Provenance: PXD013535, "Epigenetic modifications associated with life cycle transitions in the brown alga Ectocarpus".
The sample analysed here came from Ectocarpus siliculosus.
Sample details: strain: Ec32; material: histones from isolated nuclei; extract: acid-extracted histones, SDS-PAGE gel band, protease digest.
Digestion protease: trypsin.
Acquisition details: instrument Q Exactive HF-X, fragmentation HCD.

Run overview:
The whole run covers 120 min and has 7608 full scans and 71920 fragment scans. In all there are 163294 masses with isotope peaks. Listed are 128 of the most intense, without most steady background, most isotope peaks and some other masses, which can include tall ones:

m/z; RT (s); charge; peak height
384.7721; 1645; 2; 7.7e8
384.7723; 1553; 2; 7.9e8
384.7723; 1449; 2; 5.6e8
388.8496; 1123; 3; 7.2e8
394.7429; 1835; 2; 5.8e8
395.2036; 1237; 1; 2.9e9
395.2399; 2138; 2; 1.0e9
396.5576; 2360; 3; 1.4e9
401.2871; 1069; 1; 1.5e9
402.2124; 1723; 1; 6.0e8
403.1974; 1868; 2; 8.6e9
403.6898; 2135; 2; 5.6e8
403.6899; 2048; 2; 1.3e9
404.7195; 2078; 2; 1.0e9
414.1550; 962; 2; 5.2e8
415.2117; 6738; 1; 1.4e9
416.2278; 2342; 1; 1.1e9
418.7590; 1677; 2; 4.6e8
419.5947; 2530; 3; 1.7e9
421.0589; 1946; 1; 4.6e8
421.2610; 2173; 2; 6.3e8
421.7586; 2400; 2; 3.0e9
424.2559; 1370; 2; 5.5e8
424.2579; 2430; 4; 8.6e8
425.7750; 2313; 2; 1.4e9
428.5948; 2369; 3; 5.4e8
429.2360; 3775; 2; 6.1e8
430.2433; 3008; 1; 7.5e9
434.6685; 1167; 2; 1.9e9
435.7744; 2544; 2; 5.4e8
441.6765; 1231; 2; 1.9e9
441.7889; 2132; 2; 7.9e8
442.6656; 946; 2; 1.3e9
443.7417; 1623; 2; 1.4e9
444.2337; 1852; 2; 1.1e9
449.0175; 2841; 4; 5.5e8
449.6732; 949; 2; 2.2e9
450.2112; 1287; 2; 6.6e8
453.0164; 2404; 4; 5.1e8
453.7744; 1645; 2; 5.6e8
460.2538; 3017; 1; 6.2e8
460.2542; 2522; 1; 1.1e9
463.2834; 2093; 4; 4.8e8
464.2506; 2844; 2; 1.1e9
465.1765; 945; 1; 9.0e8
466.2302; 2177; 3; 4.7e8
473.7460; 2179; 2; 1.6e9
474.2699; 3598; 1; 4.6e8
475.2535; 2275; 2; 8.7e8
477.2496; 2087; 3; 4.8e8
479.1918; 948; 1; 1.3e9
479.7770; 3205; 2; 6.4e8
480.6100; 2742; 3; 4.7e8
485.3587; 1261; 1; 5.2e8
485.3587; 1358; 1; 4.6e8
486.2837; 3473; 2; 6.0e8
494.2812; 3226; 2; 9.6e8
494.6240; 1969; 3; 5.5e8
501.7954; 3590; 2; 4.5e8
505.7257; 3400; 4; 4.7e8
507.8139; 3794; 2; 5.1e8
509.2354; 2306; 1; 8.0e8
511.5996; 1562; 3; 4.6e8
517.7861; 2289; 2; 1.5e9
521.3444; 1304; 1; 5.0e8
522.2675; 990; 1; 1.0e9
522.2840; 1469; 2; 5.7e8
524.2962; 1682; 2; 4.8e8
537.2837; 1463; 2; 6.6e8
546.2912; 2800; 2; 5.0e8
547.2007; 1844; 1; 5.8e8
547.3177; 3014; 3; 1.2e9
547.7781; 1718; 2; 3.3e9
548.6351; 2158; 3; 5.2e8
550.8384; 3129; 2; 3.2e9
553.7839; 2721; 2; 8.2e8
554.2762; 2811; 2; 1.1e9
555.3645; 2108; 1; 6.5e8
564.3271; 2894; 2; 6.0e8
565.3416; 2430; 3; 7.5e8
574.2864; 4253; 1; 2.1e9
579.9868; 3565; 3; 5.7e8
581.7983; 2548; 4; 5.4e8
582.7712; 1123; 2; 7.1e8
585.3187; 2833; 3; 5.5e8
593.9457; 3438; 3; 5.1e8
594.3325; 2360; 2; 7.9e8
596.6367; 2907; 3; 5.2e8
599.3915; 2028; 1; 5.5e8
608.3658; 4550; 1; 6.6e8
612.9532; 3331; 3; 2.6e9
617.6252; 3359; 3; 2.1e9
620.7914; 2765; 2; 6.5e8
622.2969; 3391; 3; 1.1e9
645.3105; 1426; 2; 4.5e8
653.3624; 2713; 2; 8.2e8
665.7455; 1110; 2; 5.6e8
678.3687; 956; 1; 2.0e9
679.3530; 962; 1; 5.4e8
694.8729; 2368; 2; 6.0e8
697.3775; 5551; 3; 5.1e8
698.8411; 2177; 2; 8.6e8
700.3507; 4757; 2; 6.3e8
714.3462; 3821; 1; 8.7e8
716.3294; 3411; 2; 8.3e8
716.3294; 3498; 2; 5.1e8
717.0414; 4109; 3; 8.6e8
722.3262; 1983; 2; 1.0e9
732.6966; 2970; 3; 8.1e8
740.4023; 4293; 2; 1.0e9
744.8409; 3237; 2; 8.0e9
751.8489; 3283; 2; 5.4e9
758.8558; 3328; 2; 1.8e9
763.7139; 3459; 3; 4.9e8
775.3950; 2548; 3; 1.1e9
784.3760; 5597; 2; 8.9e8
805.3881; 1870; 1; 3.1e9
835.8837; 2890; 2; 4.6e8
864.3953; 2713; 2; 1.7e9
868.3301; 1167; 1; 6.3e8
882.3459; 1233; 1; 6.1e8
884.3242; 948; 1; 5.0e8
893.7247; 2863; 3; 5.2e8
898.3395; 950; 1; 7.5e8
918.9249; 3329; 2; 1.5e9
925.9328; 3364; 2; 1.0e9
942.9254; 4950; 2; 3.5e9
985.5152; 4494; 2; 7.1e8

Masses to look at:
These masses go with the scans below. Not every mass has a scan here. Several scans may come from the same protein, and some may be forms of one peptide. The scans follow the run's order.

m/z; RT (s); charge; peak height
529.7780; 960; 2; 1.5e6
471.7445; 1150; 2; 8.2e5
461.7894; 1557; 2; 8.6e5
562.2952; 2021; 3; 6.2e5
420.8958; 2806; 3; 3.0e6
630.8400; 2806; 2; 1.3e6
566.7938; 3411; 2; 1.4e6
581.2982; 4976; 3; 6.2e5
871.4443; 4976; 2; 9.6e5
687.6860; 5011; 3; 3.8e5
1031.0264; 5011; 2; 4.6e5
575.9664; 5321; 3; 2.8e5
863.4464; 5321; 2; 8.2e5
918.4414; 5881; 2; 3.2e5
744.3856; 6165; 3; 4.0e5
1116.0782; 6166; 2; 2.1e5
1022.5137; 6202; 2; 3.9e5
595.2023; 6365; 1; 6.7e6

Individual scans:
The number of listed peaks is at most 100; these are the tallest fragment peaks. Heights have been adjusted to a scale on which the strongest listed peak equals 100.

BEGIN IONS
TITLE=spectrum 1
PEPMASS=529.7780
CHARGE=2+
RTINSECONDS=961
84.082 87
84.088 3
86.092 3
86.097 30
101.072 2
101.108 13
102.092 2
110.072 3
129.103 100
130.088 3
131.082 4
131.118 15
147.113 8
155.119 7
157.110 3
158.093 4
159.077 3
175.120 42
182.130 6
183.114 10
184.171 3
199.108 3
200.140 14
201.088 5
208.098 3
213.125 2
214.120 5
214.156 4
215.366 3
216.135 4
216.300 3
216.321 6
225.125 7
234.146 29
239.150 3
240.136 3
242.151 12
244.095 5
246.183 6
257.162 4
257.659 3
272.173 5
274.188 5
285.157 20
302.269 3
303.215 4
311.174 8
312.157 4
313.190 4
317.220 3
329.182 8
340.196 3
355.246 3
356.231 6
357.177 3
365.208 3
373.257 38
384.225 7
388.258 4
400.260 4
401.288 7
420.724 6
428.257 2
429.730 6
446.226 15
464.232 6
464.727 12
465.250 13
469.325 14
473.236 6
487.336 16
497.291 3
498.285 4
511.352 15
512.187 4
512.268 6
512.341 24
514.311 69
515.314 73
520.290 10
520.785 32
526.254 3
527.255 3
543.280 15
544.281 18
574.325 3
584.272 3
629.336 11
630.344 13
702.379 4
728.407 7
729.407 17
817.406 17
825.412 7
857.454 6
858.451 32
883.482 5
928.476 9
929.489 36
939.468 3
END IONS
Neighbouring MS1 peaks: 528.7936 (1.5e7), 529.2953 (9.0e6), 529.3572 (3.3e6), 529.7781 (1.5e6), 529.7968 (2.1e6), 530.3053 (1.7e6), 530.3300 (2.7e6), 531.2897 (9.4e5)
Possible identities:
1. LQDQKPDSK, 0.99
Protein: Oxoglutarate/malate translocator (Esi_0206_0009, D8LI74)
Assignments: 84.082 = imm. K-NH3; 86.097 = imm. L/I; 101.072 = imm. Q; 101.108 = imm. K; 129.103 = y1-H2O; 130.088 = y1-NH3; 147.113 = y1; 214.156 = a2; 216.135 = y2-H2O; 225.125 = b2-NH3; 234.146 = y2; 242.151 = b2; 329.182 = a3; 357.177 = b3; 446.226 = y4; 464.232 = y8-H2O++; 464.727 = y8-NH3++; 473.236 = y8++; 574.325 = y5; 702.379 = y6; 817.406 = y7; 825.412 = b7
Probable co-eluting peptide: KAEVDPNKR (2+, m/z 528.79): 175.120 = y1; 200.140 = b2; 303.215 = y2; 514.311 = y4; 543.280 = b5; 629.336 = y5; 728.407 = y6; 857.454 = y7

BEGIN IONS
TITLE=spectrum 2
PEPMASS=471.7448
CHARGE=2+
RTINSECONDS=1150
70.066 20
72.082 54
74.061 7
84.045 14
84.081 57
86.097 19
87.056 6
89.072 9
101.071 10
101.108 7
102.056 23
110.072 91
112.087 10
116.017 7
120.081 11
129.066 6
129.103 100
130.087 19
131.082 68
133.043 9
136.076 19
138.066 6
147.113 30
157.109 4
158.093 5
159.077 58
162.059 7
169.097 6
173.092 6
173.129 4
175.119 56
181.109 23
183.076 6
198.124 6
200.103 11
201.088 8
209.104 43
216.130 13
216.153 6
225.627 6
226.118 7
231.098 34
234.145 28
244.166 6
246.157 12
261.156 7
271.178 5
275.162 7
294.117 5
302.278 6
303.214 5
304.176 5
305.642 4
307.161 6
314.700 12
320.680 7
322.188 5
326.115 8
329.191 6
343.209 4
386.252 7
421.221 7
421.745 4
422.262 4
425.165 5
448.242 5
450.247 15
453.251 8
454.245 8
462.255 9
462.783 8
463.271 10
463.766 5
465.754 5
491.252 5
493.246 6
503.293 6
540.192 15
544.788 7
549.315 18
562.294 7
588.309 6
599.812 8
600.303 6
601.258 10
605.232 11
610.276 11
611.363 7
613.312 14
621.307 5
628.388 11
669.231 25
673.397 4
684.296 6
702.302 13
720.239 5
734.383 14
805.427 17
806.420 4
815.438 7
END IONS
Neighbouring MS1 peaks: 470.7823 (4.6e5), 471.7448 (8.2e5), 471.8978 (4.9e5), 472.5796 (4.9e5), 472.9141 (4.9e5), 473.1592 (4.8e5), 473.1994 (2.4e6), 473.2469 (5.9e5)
Possible identities:
1. HALQC[+57.0215]VSK, 0.99
Protein: Uncharacterized protein (Esi_0033_0132, D7FXN6)
Assignments: 72.082 = imm. V; 84.045 = imm. Q-NH3; 84.081 = imm. K-NH3; 86.097 = imm. L/I; 101.071 = imm. Q; 101.108 = imm. K; 110.072 = imm. H; 129.103 = y1-H2O; 130.087 = y1-NH3; 133.043 = imm. C(cam); 147.113 = y1; 181.109 = a2; 209.104 = b2; 216.130 = y2-H2O; 225.627 = b4++; 234.145 = y2; 304.176 = b3-H2O; 305.642 = b5++; 322.188 = b3; 450.247 = b4; 493.246 = y4; 610.276 = b5; 621.307 = y5; 734.383 = y6; 805.427 = y7

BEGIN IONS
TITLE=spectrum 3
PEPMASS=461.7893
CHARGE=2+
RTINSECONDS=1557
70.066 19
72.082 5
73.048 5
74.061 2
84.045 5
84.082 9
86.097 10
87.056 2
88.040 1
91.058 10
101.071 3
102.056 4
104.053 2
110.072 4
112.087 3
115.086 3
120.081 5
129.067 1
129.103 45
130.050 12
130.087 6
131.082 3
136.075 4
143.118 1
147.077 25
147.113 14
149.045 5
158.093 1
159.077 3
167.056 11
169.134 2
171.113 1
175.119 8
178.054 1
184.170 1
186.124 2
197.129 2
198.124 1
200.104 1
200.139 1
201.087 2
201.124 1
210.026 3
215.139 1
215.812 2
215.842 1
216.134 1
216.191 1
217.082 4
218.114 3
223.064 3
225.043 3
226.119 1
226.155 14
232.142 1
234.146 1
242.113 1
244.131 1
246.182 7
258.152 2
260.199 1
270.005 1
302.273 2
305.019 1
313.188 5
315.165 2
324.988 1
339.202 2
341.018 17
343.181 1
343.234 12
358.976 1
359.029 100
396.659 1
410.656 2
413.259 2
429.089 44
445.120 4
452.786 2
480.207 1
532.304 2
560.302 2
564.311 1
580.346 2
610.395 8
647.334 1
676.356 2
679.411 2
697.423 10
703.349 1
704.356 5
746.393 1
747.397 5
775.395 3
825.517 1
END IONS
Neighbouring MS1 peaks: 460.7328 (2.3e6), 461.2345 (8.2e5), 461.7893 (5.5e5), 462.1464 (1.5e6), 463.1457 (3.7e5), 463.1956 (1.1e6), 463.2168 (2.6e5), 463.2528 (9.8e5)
Possible identities:
1. PKSPGLPVK, 0.99
Protein: Oxoglutarate/malate translocator (Esi_0206_0009, D8LI74)
Assignments: 70.066 = imm. P; 72.082 = imm. V; 84.082 = imm. K-NH3; 86.097 = imm. L/I; 129.103 = y1-H2O; 130.087 = y1-NH3; 147.113 = y1; 226.155 = b2; 242.113 = internal-SPG; 246.182 = y2; 313.188 = b3; 339.202 = b7++; 343.234 = y3; 452.786 = precursor-H2O++; 580.346 = b6; 610.395 = y6; 679.411 = y7-H2O; 697.423 = y7; 825.517 = y8

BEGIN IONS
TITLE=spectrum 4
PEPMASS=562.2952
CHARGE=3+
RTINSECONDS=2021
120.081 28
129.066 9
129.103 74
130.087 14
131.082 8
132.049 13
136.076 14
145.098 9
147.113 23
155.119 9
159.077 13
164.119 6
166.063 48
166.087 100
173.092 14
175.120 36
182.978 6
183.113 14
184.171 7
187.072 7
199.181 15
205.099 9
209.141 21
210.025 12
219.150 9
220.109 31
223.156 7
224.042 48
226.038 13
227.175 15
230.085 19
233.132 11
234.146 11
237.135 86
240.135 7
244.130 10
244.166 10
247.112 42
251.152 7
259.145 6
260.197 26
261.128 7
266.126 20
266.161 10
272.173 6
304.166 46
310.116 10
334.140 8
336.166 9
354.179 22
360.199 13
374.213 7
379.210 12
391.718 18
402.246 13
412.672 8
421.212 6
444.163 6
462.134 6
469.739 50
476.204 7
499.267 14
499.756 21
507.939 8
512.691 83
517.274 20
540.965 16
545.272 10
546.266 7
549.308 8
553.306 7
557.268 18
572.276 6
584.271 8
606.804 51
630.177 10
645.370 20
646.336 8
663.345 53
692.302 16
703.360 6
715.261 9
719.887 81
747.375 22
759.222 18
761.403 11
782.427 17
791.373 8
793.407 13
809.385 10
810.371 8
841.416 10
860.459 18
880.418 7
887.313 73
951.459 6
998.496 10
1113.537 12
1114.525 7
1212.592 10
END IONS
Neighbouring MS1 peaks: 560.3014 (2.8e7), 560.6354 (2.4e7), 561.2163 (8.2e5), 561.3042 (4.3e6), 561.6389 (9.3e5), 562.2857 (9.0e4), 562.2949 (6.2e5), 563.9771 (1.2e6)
Possible identities:
1. VM[+15.9949]LLVDSEHKDVQR, 0.99
Protein: Uncharacterized protein (Esi_0033_0132, D7FXN6)
Assignments: 175.120 = y1; 183.113 = b2-CH4SO; 247.112 = b2; 360.199 = b3; 374.213 = internal-M[+15.9949]LL; 391.718 = y6++; 402.246 = y3; 499.267 = y4-H2O; 499.756 = y8++; 517.274 = y4; 540.965 = precursor-CH4SO+++; 557.268 = y9++; 606.804 = y10++; 645.370 = y5; 663.345 = y11++; 719.887 = y12++; 747.375 = b13-NH3++; 761.403 = y13-CH4SO++; 782.427 = y6; 793.407 = y13++; 998.496 = y8; 1113.537 = y9; 1212.592 = y10

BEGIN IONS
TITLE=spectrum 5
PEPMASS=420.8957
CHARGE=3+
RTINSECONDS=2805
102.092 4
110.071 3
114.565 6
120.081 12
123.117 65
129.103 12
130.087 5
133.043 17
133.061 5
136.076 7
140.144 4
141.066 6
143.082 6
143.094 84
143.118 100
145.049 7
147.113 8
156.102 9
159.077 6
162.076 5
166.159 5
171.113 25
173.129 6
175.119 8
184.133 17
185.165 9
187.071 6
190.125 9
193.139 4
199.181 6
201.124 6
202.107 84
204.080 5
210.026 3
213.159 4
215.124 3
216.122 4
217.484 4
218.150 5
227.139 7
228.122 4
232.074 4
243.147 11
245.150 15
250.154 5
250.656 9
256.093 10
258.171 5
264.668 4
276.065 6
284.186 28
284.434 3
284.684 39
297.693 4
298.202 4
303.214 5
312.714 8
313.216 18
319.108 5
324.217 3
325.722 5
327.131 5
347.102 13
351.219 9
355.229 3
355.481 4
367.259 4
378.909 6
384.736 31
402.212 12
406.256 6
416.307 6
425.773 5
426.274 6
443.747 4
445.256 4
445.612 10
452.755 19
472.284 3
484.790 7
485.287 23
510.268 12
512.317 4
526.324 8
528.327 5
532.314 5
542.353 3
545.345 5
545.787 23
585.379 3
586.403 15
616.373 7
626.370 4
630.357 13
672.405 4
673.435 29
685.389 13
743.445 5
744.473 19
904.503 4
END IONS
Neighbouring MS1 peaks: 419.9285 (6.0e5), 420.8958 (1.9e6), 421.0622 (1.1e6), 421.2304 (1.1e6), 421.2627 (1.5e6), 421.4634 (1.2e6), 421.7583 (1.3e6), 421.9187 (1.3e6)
Possible identities:
1. GLADC[+57.0215]ASGILRK, 0.99
Protein: Oxoglutarate/malate translocator (Esi_0206_0009, D8LI74)
Assignments: 129.103 = y1-H2O; 130.087 = y1-NH3; 133.043 = imm. C(cam); 143.118 = a2; 147.113 = y1; 171.113 = b2; 303.214 = y2; 319.108 = internal-C[+57.0215]AS; 347.102 = internal-ADC[+57.0215]; 443.747 = y8-H2O++; 452.755 = y8++; 510.268 = y9++; 545.787 = y10++; 586.403 = y5; 673.435 = y6; 744.473 = y7; 904.503 = y8

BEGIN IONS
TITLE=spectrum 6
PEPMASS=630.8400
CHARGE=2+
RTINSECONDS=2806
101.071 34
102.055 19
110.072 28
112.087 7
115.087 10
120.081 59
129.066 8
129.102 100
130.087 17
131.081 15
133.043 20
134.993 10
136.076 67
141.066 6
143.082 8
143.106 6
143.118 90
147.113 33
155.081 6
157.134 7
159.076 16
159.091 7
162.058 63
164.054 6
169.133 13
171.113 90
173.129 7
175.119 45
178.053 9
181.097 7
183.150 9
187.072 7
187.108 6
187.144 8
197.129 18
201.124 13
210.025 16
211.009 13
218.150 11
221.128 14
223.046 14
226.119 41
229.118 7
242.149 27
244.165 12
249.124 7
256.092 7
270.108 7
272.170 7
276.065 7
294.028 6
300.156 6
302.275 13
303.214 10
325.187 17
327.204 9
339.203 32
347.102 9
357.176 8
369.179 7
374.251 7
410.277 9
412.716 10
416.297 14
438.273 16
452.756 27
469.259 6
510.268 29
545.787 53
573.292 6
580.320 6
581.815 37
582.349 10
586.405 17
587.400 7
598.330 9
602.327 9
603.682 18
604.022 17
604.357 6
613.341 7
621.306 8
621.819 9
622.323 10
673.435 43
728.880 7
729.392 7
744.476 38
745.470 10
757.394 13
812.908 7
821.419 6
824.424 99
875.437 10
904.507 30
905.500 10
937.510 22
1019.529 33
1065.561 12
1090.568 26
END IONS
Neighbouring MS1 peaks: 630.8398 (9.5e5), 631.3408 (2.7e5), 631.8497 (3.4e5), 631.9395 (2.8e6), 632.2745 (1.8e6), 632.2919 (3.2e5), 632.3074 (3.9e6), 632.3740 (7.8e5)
The same neutral mass as scan 5, in a different charge state and at about the same time. Shared peaks include that scan's y2, y5, y6, y7, y8, y8++, y9++ and y10++.
Possible identities:
1. GLADC[+57.0215]ASGILRK, 0.99
Protein: Oxoglutarate/malate translocator (Esi_0206_0009, D8LI74)
Assignments: 112.087 = imm. R-NH3; 129.102 = y1-H2O; 130.087 = y1-NH3; 133.043 = imm. C(cam); 143.118 = a2; 147.113 = y1; 171.113 = b2; 242.149 = b3; 300.156 = internal-LAD; 303.214 = y2; 347.102 = internal-ADC[+57.0215]; 357.176 = b4; 416.297 = y3; 452.756 = y8++; 510.268 = y9++; 545.787 = y10++; 586.405 = y5; 602.327 = y11++; 622.323 = precursor-NH3++; 673.435 = y6; 744.476 = y7; 904.507 = y8; 1019.529 = y9; 1090.568 = y10

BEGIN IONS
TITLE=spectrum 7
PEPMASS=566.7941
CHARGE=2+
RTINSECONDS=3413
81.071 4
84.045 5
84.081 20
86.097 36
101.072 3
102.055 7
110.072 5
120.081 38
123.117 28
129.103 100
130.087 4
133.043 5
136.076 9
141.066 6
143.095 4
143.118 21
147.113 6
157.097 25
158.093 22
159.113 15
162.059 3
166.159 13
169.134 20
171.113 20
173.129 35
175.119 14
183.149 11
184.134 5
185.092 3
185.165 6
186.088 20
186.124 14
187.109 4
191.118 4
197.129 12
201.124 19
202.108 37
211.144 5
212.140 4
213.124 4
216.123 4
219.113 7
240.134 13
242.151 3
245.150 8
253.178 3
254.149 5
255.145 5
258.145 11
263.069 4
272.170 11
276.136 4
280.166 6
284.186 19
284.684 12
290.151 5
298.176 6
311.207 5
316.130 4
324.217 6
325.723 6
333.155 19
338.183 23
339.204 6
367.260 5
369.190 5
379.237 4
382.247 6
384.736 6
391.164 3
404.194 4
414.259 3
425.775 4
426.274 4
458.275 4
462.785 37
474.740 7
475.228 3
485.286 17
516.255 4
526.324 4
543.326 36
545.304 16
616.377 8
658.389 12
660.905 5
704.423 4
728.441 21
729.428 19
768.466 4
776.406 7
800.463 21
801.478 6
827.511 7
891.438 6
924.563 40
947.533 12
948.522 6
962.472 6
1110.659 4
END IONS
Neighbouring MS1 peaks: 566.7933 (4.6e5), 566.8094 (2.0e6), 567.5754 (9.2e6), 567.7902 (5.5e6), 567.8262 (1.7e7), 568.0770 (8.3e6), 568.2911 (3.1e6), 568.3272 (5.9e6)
Against scan 5, this peptide measures about 128.09 Da lighter. Shared peaks include scan 5's b2. Moved by the same mass: scan 5's y2 to 175.119 (y1 here), y7 to 616.377 (y6 here), y8 to 776.406 (y7 here).
Possible identities:
1. GLADC[+57.0215]ASGILR, 0.60
Protein: Oxoglutarate/malate translocator (Esi_0206_0009, D8LI74), if the peptide is right
Assignments: 86.097 = imm. L/I; 133.043 = imm. C(cam); 143.118 = a2; 158.093 = y1-NH3; 171.113 = b2; 175.119 = y1; 242.151 = b3; 616.377 = y6; 776.406 = y7; 891.438 = y8; 962.472 = y9
Probable co-eluting peptide: GVTVIDM[+15.9949]KSPISVPVGKPTLGR (4+, m/z 567.58): 157.097 = b2; 258.145 = b3; 543.326 = y5; 728.441 = y7; 827.511 = y8; 924.563 = y9; 1110.659 = y11

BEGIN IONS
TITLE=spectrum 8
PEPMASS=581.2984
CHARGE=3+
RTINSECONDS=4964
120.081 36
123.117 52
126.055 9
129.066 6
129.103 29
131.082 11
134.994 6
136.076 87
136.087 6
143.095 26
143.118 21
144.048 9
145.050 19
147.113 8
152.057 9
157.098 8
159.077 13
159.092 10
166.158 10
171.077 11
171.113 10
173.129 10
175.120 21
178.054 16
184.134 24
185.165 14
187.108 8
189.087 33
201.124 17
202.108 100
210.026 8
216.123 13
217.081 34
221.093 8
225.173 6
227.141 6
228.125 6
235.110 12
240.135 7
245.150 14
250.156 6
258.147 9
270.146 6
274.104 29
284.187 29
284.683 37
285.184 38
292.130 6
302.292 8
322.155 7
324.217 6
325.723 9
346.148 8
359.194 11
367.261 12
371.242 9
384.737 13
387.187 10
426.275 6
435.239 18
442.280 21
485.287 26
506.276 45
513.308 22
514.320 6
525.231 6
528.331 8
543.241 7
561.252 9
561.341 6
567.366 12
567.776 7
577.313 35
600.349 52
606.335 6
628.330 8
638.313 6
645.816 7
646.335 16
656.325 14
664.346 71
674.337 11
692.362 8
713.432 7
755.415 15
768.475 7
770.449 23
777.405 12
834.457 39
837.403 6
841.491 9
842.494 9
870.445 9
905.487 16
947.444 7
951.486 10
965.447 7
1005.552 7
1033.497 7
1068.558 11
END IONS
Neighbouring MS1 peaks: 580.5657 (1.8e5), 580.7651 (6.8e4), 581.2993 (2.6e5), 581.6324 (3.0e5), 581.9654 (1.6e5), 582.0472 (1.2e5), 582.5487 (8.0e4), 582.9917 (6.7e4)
Possible identities:
1. SEGISSIYAGLSAAIM[+15.9949]R, 0.99
Protein: Oxoglutarate/malate translocator (Esi_0206_0009, D8LI74)
Assignments: 136.076 = imm. Y; 175.120 = y1; 189.087 = a2; 217.081 = b2; 240.135 = internal-GIS-H2O; 258.147 = internal-GIS; 274.104 = b3; 292.130 = internal-YAG; 322.155 = y2; 359.194 = a4; 371.242 = y3-CH4SO; 387.187 = b4; 435.239 = y3; 442.280 = y4-CH4SO; 506.276 = y4; 543.241 = b6-H2O; 561.252 = b6; 577.313 = y5; 600.349 = y6-CH4SO; 646.335 = y6-H2O; 656.325 = b7-H2O; 664.346 = y6; 674.337 = b7; 713.432 = y7-CH4SO; 770.449 = y8-CH4SO; 834.457 = y8; 837.403 = b8; 841.491 = y9-CH4SO; 842.494 = y9-CH4SO isotope; 905.487 = y9; 947.444 = b10-H2O; 1068.558 = y10

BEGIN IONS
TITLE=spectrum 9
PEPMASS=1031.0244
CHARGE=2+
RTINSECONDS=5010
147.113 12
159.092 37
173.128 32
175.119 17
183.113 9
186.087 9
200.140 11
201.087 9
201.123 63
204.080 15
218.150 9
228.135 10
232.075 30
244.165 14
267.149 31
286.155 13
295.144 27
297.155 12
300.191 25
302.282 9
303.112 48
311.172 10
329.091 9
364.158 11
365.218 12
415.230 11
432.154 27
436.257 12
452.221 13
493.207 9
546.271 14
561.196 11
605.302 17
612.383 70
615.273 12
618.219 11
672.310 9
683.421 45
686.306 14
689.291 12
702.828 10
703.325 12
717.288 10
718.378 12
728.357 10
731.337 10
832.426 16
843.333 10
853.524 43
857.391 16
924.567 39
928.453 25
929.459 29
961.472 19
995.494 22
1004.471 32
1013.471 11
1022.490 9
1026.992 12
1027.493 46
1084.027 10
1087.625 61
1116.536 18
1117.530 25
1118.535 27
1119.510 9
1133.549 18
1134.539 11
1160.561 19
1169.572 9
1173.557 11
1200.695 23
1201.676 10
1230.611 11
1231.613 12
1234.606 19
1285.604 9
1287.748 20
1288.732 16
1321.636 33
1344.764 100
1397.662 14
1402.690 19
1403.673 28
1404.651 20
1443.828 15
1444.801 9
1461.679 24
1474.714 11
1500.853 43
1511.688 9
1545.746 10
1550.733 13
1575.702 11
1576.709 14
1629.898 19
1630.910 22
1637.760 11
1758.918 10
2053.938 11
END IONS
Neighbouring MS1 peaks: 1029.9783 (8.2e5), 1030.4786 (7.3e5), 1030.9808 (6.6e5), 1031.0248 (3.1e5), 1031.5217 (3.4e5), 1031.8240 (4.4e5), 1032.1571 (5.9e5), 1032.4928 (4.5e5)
Possible identities:
1. C[+57.0215]AAEEGVGSLYAGLAPNILR, 0.99
Protein: Oxoglutarate/malate translocator (Esi_0206_0009, D8LI74)
Assignments: 175.119 = y1; 204.080 = a2; 232.075 = b2; 303.112 = b3; 432.154 = b4; 561.196 = b5; 612.383 = y5; 618.219 = b6; 683.421 = y6; 689.291 = a7; 717.288 = b7; 843.333 = b9-H2O; 853.524 = y8; 924.567 = y9; 1087.625 = y10; 1287.748 = y12; 1344.764 = y13; 1443.828 = y14; 1500.853 = y15; 1629.898 = y16; 1630.910 = y16 isotope
Probable co-eluting peptide: TVVWNGPM[+15.9949]GVFEYEAFAK (2+, m/z 1030.99): 147.113 = y1; 201.123 = b2; 218.150 = y2; 300.191 = b3; 365.218 = y3; 436.257 = y4; 728.357 = y6; 1004.471 = y8; 1160.561 = y10; 1404.651 = y12; 1461.679 = y13

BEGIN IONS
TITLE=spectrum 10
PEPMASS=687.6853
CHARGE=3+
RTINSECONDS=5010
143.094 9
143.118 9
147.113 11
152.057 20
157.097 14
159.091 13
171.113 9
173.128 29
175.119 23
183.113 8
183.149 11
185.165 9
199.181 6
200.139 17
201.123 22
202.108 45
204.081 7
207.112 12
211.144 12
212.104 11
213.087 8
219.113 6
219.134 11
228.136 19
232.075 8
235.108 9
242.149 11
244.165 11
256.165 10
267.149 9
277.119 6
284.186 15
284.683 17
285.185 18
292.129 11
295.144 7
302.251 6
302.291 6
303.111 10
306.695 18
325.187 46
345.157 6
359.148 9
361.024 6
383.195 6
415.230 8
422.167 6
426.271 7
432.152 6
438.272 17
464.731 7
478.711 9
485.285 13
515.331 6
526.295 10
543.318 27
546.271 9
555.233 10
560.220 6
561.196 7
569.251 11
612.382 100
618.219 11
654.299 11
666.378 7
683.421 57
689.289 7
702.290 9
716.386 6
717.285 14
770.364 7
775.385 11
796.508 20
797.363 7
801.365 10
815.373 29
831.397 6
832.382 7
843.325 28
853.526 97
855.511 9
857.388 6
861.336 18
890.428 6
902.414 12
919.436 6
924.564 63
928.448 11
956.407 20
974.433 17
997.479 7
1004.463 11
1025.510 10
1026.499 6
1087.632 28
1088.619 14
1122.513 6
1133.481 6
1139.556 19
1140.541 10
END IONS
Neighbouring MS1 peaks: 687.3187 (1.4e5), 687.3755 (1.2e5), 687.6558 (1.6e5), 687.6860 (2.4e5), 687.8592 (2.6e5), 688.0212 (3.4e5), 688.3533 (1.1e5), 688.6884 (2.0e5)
Same neutral mass as scan 9, in a different charge state and at about the same time. Recurring here: scan 9's b6, b7, y1, y5, y6, y8, y9 and y10.
Possible identities:
1. C[+57.0215]AAEEGVGSLYAGLAPNILR, 0.99
Protein: Oxoglutarate/malate translocator (Esi_0206_0009, D8LI74)
Assignments: 175.119 = y1; 204.081 = a2; 232.075 = b2; 242.149 = internal-AGL; 292.129 = internal-YAG; 303.111 = b3; 306.695 = y5++; 325.187 = internal-PNI; 432.152 = b4; 438.272 = internal-PNIL; 515.331 = y4; 561.196 = b5; 612.382 = y5; 618.219 = b6; 683.421 = y6; 689.289 = a7; 717.285 = b7; 796.508 = y7; 843.325 = b9-H2O; 853.526 = y8; 861.336 = b9; 924.564 = y9; 956.407 = b10-H2O; 974.433 = b10; 1087.632 = y10

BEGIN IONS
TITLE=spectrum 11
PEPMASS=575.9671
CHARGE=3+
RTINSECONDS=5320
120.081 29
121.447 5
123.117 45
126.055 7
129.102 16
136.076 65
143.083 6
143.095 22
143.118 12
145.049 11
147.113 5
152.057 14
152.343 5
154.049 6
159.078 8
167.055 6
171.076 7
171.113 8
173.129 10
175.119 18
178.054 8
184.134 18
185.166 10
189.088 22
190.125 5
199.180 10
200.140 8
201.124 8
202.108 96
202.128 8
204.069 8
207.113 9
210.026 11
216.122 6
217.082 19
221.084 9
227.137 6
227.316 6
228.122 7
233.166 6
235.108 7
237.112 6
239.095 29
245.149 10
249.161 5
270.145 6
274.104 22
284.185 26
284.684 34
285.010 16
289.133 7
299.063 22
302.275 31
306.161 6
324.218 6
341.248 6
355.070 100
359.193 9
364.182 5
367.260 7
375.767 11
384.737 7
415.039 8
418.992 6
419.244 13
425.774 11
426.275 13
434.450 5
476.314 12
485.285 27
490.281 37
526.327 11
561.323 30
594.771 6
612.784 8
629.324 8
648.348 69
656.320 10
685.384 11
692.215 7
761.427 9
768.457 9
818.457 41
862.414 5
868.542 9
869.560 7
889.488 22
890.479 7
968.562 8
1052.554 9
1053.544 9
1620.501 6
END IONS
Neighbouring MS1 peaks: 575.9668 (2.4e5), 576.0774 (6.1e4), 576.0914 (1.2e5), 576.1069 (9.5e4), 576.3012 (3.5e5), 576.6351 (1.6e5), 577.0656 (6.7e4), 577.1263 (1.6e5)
Against scan 8, this peptide measures about 15.99 Da lighter. Shared peaks include scan 8's b2, b3 and y1. Shifted by that mass: scan 8's y2 to 306.161, y3 to 419.244, y4 to 490.281, y5 to 561.323, y6 to 648.348.
Possible identities:
1. SEGISSIYAGLSAAIMR, 0.99
Protein: Oxoglutarate/malate translocator (Esi_0206_0009, D8LI74)
Assignments: 136.076 = imm. Y; 175.119 = y1; 189.088 = a2; 217.082 = b2; 274.104 = b3; 289.133 = y2-NH3; 306.161 = y2; 419.244 = y3; 490.281 = y4; 561.323 = y5; 648.348 = y6; 656.320 = b7-H2O; 761.427 = y7; 818.457 = y8; 889.488 = y9; 1052.554 = y10

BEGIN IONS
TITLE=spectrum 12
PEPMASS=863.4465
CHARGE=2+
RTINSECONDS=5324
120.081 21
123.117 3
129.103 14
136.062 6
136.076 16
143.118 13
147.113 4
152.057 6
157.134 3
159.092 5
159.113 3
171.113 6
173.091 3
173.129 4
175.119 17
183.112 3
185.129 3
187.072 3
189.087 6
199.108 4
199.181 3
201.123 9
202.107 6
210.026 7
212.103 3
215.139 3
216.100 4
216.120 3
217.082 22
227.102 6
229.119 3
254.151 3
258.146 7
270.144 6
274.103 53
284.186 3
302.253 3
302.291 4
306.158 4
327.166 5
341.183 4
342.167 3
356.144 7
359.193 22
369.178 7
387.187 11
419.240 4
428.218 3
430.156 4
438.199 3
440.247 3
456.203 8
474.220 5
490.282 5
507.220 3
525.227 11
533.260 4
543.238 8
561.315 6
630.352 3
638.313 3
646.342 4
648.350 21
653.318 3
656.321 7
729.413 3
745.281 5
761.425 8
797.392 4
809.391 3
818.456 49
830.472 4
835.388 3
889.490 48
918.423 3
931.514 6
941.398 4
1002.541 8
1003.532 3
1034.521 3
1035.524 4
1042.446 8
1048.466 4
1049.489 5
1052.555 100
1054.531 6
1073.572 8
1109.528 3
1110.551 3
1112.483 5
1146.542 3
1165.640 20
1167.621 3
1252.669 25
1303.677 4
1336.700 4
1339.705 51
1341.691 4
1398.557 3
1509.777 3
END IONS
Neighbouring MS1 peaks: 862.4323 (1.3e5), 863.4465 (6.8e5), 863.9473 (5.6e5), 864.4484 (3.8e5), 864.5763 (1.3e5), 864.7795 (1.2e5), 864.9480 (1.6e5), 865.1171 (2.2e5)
Same neutral mass as scan 11, at another charge and at about the same time. Recurring here: that scan's y3, y4, y5, y6, y7, y8, y9 and y10.
Possible identities:
1. SEGISSIYAGLSAAIMR, 0.99
Protein: Oxoglutarate/malate translocator (Esi_0206_0009, D8LI74)
Assignments: 136.076 = imm. Y; 143.118 = internal-GI-CO; 157.134 = internal-AI-CO; 171.113 = internal-GI; 173.129 = internal-IS-CO; 175.119 = y1; 183.112 = internal-IS-H2O; 185.129 = internal-AI; 187.072 = internal-EG; 189.087 = a2; 201.123 = internal-IS; 217.082 = b2; 258.146 = internal-GIS; 274.103 = b3; 306.158 = y2; 359.193 = a4; 369.178 = b4-H2O; 387.187 = b4; 419.240 = y3; 456.203 = b5-H2O; 474.220 = b5; 490.282 = y4; 543.238 = b6-H2O; 561.315 = y5; 648.350 = y6; 656.321 = b7-H2O; 761.425 = y7; 818.456 = y8; 889.490 = y9; 1035.524 = y10-NH3; 1052.555 = y10; 1165.640 = y11; 1252.669 = y12; 1339.705 = y13

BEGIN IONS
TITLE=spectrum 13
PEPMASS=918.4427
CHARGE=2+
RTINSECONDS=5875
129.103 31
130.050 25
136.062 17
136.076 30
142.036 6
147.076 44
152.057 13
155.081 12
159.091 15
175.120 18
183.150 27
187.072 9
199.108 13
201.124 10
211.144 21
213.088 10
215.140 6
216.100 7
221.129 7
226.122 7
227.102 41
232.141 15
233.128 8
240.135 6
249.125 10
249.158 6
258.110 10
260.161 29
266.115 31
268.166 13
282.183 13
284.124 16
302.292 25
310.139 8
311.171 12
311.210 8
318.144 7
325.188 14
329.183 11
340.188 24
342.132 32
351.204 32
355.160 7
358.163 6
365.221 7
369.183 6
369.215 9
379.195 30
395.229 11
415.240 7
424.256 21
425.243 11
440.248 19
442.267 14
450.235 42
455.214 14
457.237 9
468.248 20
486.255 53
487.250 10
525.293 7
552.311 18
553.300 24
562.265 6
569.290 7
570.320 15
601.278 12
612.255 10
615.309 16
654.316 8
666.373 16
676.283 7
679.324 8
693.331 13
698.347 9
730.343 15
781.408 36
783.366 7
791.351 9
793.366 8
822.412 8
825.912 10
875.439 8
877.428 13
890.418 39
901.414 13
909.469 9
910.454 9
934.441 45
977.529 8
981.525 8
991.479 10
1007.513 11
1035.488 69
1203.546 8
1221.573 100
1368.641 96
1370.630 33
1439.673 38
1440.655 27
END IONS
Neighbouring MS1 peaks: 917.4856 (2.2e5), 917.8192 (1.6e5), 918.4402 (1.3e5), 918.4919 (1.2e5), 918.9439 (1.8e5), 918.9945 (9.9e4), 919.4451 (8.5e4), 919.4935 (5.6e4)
Possible identities:
1. EGPLAFWTGFTAYYGR, 0.99
Protein: Oxoglutarate/malate translocator (Esi_0206_0009, D8LI74)
Assignments: 136.076 = imm. Y; 159.091 = imm. W; 175.120 = y1; 187.072 = b2; 232.141 = y2; 266.115 = b3-H2O; 268.166 = internal-GPL; 282.183 = internal-PLA; 284.124 = b3; 379.195 = b4-H2O; 440.248 = a5; 450.235 = b5-H2O; 468.248 = b5; 615.309 = b6; 730.343 = y6; 877.428 = y7; 934.441 = y8; 1035.488 = y9; 1203.546 = y10-H2O; 1221.573 = y10; 1368.641 = y11; 1439.673 = y12

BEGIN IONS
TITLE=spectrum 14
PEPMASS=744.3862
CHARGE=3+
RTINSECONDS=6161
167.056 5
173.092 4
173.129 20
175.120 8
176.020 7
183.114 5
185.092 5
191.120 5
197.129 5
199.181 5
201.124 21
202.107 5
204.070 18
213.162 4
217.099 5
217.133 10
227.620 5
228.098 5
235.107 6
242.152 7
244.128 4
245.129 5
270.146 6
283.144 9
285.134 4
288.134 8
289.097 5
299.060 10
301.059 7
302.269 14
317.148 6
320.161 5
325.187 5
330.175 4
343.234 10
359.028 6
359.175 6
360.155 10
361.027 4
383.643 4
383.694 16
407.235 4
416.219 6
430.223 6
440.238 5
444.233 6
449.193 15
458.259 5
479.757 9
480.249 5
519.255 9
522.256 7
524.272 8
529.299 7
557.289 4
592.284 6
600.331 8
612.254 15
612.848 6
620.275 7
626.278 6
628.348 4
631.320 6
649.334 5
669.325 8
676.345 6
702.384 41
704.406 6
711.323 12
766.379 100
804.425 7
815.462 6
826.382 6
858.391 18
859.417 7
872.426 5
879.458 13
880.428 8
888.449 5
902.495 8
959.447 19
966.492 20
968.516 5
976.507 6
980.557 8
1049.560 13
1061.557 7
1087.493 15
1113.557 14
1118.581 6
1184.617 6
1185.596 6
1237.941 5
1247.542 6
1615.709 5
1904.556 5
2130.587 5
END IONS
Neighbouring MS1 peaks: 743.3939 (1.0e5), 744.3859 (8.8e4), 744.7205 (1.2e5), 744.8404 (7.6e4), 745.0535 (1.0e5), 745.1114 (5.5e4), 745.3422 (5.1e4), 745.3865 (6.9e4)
Possible identities:
1. LSSAAVAGFTAAAFSLPFDM[+15.9949]LK, 0.99
Protein: Oxoglutarate/malate translocator (Esi_0206_0009, D8LI74)
Assignments: 173.129 = a2; 183.114 = b2-H2O; 201.124 = b2; 244.128 = internal-TAA; 270.146 = b3-H2O; 320.161 = internal-FTA; 343.234 = y3-CH4SO; 360.155 = internal-PFD; 383.694 = y6++; 407.235 = y3; 430.223 = b5; 440.238 = y7++; 458.259 = y4-CH4SO; 522.256 = y4; 529.299 = b6; 557.289 = y9++; 600.331 = b7; 620.275 = internal-PFDM[+15.9949]L; 669.325 = y5; 702.384 = y6-CH4SO; 766.379 = y6; 804.425 = b9; 815.462 = y7-CH4SO; 879.458 = y7; 902.495 = y8-CH4SO; 966.492 = y8; 976.507 = b11; 1049.560 = y9-CH4SO; 1113.557 = y9; 1118.581 = b13; 1184.617 = y10

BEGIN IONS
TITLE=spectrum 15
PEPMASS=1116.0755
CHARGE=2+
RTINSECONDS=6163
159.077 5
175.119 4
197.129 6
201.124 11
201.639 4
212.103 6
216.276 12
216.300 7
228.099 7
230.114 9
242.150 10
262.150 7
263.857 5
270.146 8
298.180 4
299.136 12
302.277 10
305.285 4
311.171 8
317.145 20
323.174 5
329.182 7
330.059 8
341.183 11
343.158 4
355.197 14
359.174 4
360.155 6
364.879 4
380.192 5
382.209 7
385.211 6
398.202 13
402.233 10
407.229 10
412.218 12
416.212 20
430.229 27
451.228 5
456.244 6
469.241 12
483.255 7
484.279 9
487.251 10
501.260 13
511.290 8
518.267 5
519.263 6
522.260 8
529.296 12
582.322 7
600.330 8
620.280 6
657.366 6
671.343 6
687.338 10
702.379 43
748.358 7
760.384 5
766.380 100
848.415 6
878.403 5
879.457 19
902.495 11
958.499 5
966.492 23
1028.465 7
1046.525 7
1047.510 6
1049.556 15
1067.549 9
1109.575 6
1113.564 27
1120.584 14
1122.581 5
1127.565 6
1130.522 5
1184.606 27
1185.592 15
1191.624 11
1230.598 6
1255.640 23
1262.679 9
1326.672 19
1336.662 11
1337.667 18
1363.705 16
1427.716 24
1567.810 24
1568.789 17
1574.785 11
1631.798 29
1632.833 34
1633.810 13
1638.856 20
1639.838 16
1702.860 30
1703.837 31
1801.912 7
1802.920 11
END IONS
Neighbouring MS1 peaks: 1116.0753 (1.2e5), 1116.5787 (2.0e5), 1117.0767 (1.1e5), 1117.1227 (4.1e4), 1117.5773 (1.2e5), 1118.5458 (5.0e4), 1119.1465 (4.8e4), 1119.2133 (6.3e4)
Same neutral mass as scan 14, at another charge and at about the same time. The peaks in common include scan 14's b7, y3, y4, y6, y7, y8, y9 and y10.
Possible identities:
1. LSSAAVAGFTAAAFSLPFDM[+15.9949]LK, 0.99
Protein: Oxoglutarate/malate translocator (Esi_0206_0009, D8LI74)
Assignments: 201.124 = b2; 212.103 = internal-SAA-H2O; 230.114 = internal-SAA; 242.150 = internal-AAV; 270.146 = b3-H2O; 317.145 = internal-SSAA; 329.182 = internal-SAAV; 341.183 = b4-H2O; 360.155 = internal-PFD; 402.233 = a5; 407.229 = y3; 412.218 = b5-H2O; 430.229 = b5; 511.290 = b6-H2O; 522.260 = y4; 529.296 = b6; 582.322 = b7-H2O; 600.330 = b7; 657.366 = b8; 702.379 = y6-CH4SO; 748.358 = y6-H2O; 766.380 = y6; 879.457 = y7; 902.495 = y8-CH4SO; 958.499 = b11-H2O; 966.492 = y8; 1113.564 = y9; 1184.606 = y10; 1255.640 = y11; 1262.679 = y12-CH4SO; 1326.672 = y12; 1427.716 = y13; 1567.810 = y15-CH4SO; 1574.785 = y14; 1631.798 = y15; 1638.856 = y16-CH4SO; 1702.860 = y16; 1801.912 = y17; 1802.920 = y17 isotope

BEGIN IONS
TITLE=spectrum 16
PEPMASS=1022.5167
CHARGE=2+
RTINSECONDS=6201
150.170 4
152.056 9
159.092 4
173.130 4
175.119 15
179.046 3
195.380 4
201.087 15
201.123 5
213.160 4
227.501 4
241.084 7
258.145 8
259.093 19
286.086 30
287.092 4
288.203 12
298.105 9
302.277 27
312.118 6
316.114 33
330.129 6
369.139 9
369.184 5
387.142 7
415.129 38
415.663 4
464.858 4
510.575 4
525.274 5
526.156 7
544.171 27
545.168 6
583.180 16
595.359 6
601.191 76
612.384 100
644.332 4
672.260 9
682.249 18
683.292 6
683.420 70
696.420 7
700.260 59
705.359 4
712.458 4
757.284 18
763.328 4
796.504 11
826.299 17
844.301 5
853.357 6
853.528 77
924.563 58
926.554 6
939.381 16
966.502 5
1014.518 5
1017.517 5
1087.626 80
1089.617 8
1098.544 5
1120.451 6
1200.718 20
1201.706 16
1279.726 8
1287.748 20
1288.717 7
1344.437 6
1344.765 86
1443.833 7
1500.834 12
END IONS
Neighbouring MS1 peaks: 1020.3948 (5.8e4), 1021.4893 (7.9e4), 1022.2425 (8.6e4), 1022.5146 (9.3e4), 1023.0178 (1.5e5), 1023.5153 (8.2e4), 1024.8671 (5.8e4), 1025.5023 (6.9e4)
Compared with scan 10, the neutral mass is about 17.02 Da lighter. The peaks in common include that scan's y1, y5, y6, y7, y8, y9 and y10. Moved by the same mass: scan 10's b4 to 415.129, b5 to 544.171, b6 to 601.191, b7 to 700.260.
Possible identities:
1. C[+39.9949]AAEEGVGSLYAGLAPNILR, 0.70
Protein: Oxoglutarate/malate translocator (Esi_0206_0009, D8LI74), if the peptide is right
Assignments: 173.130 = internal-SL-CO; 175.119 = y1; 201.087 = internal-AE; 201.123 = internal-SL; 241.084 = internal-EE-H2O; 258.145 = internal-GSL; 259.093 = internal-EE; 286.086 = b3; 288.203 = y2; 298.105 = internal-EEG-H2O; 312.118 = internal-AEE-H2O; 316.114 = internal-EEG; 330.129 = internal-AEE; 415.129 = b4; 526.156 = b5-H2O; 544.171 = b5; 583.180 = b6-H2O; 595.359 = y5-NH3; 601.191 = b6; 612.384 = y5; 682.249 = b7-H2O; 683.420 = y6; 700.260 = b7; 757.284 = b8; 796.504 = y7; 826.299 = b9-H2O; 853.528 = y8; 924.563 = y9; 939.381 = b10-H2O; 1087.626 = y10; 1200.718 = y11; 1287.748 = y12; 1344.765 = y13; 1443.833 = y14

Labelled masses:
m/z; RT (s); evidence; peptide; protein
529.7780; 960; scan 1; LQDQKPDSK; Oxoglutarate/malate translocator (D8LI74)
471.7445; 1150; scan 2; HALQC[+57.0215]VSK; Uncharacterized protein (D7FXN6)
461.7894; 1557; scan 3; PKSPGLPVK; Oxoglutarate/malate translocator (D8LI74)
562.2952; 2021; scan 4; VM[+15.9949]LLVDSEHKDVQR; Uncharacterized protein (D7FXN6)
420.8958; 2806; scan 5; GLADC[+57.0215]ASGILRK; Oxoglutarate/malate translocator (D8LI74)
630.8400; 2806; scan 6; GLADC[+57.0215]ASGILRK; Oxoglutarate/malate translocator (D8LI74)
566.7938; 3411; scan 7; GLADC[+57.0215]ASGILR (uncertain); Oxoglutarate/malate translocator (D8LI74), if the peptide is right
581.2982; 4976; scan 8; SEGISSIYAGLSAAIM[+15.9949]R; Oxoglutarate/malate translocator (D8LI74)
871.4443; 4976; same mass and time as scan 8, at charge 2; SEGISSIYAGLSAAIM[+15.9949]R; Oxoglutarate/malate translocator (D8LI74)
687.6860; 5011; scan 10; C[+57.0215]AAEEGVGSLYAGLAPNILR; Oxoglutarate/malate translocator (D8LI74)
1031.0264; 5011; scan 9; C[+57.0215]AAEEGVGSLYAGLAPNILR; Oxoglutarate/malate translocator (D8LI74)
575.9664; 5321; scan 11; SEGISSIYAGLSAAIMR; Oxoglutarate/malate translocator (D8LI74)
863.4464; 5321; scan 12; SEGISSIYAGLSAAIMR; Oxoglutarate/malate translocator (D8LI74)
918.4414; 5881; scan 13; EGPLAFWTGFTAYYGR; Oxoglutarate/malate translocator (D8LI74)
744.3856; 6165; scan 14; LSSAAVAGFTAAAFSLPFDM[+15.9949]LK; Oxoglutarate/malate translocator (D8LI74)
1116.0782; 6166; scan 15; LSSAAVAGFTAAAFSLPFDM[+15.9949]LK; Oxoglutarate/malate translocator (D8LI74)
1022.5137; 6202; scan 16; C[+39.9949]AAEEGVGSLYAGLAPNILR (uncertain); Oxoglutarate/malate translocator (D8LI74), if the peptide is right
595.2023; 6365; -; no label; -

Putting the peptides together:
- Scans 1, 3, 5, 6, 8, 9, 10, 11, 12, 13, 14 and 15: 7 peptides of Oxoglutarate/malate translocator (Esi_0206_0009, D8LI74). These scans cover residues 59-75, 157-176, 204-234, 237-245 and 252-279 of its 305 residues. Scans 7 and 16 may belong here too.
- Scans 2 and 4: 2 peptides of Uncharacterized protein (Esi_0033_0132, D7FXN6). These scans cover residues 330-351 of its 361 residues.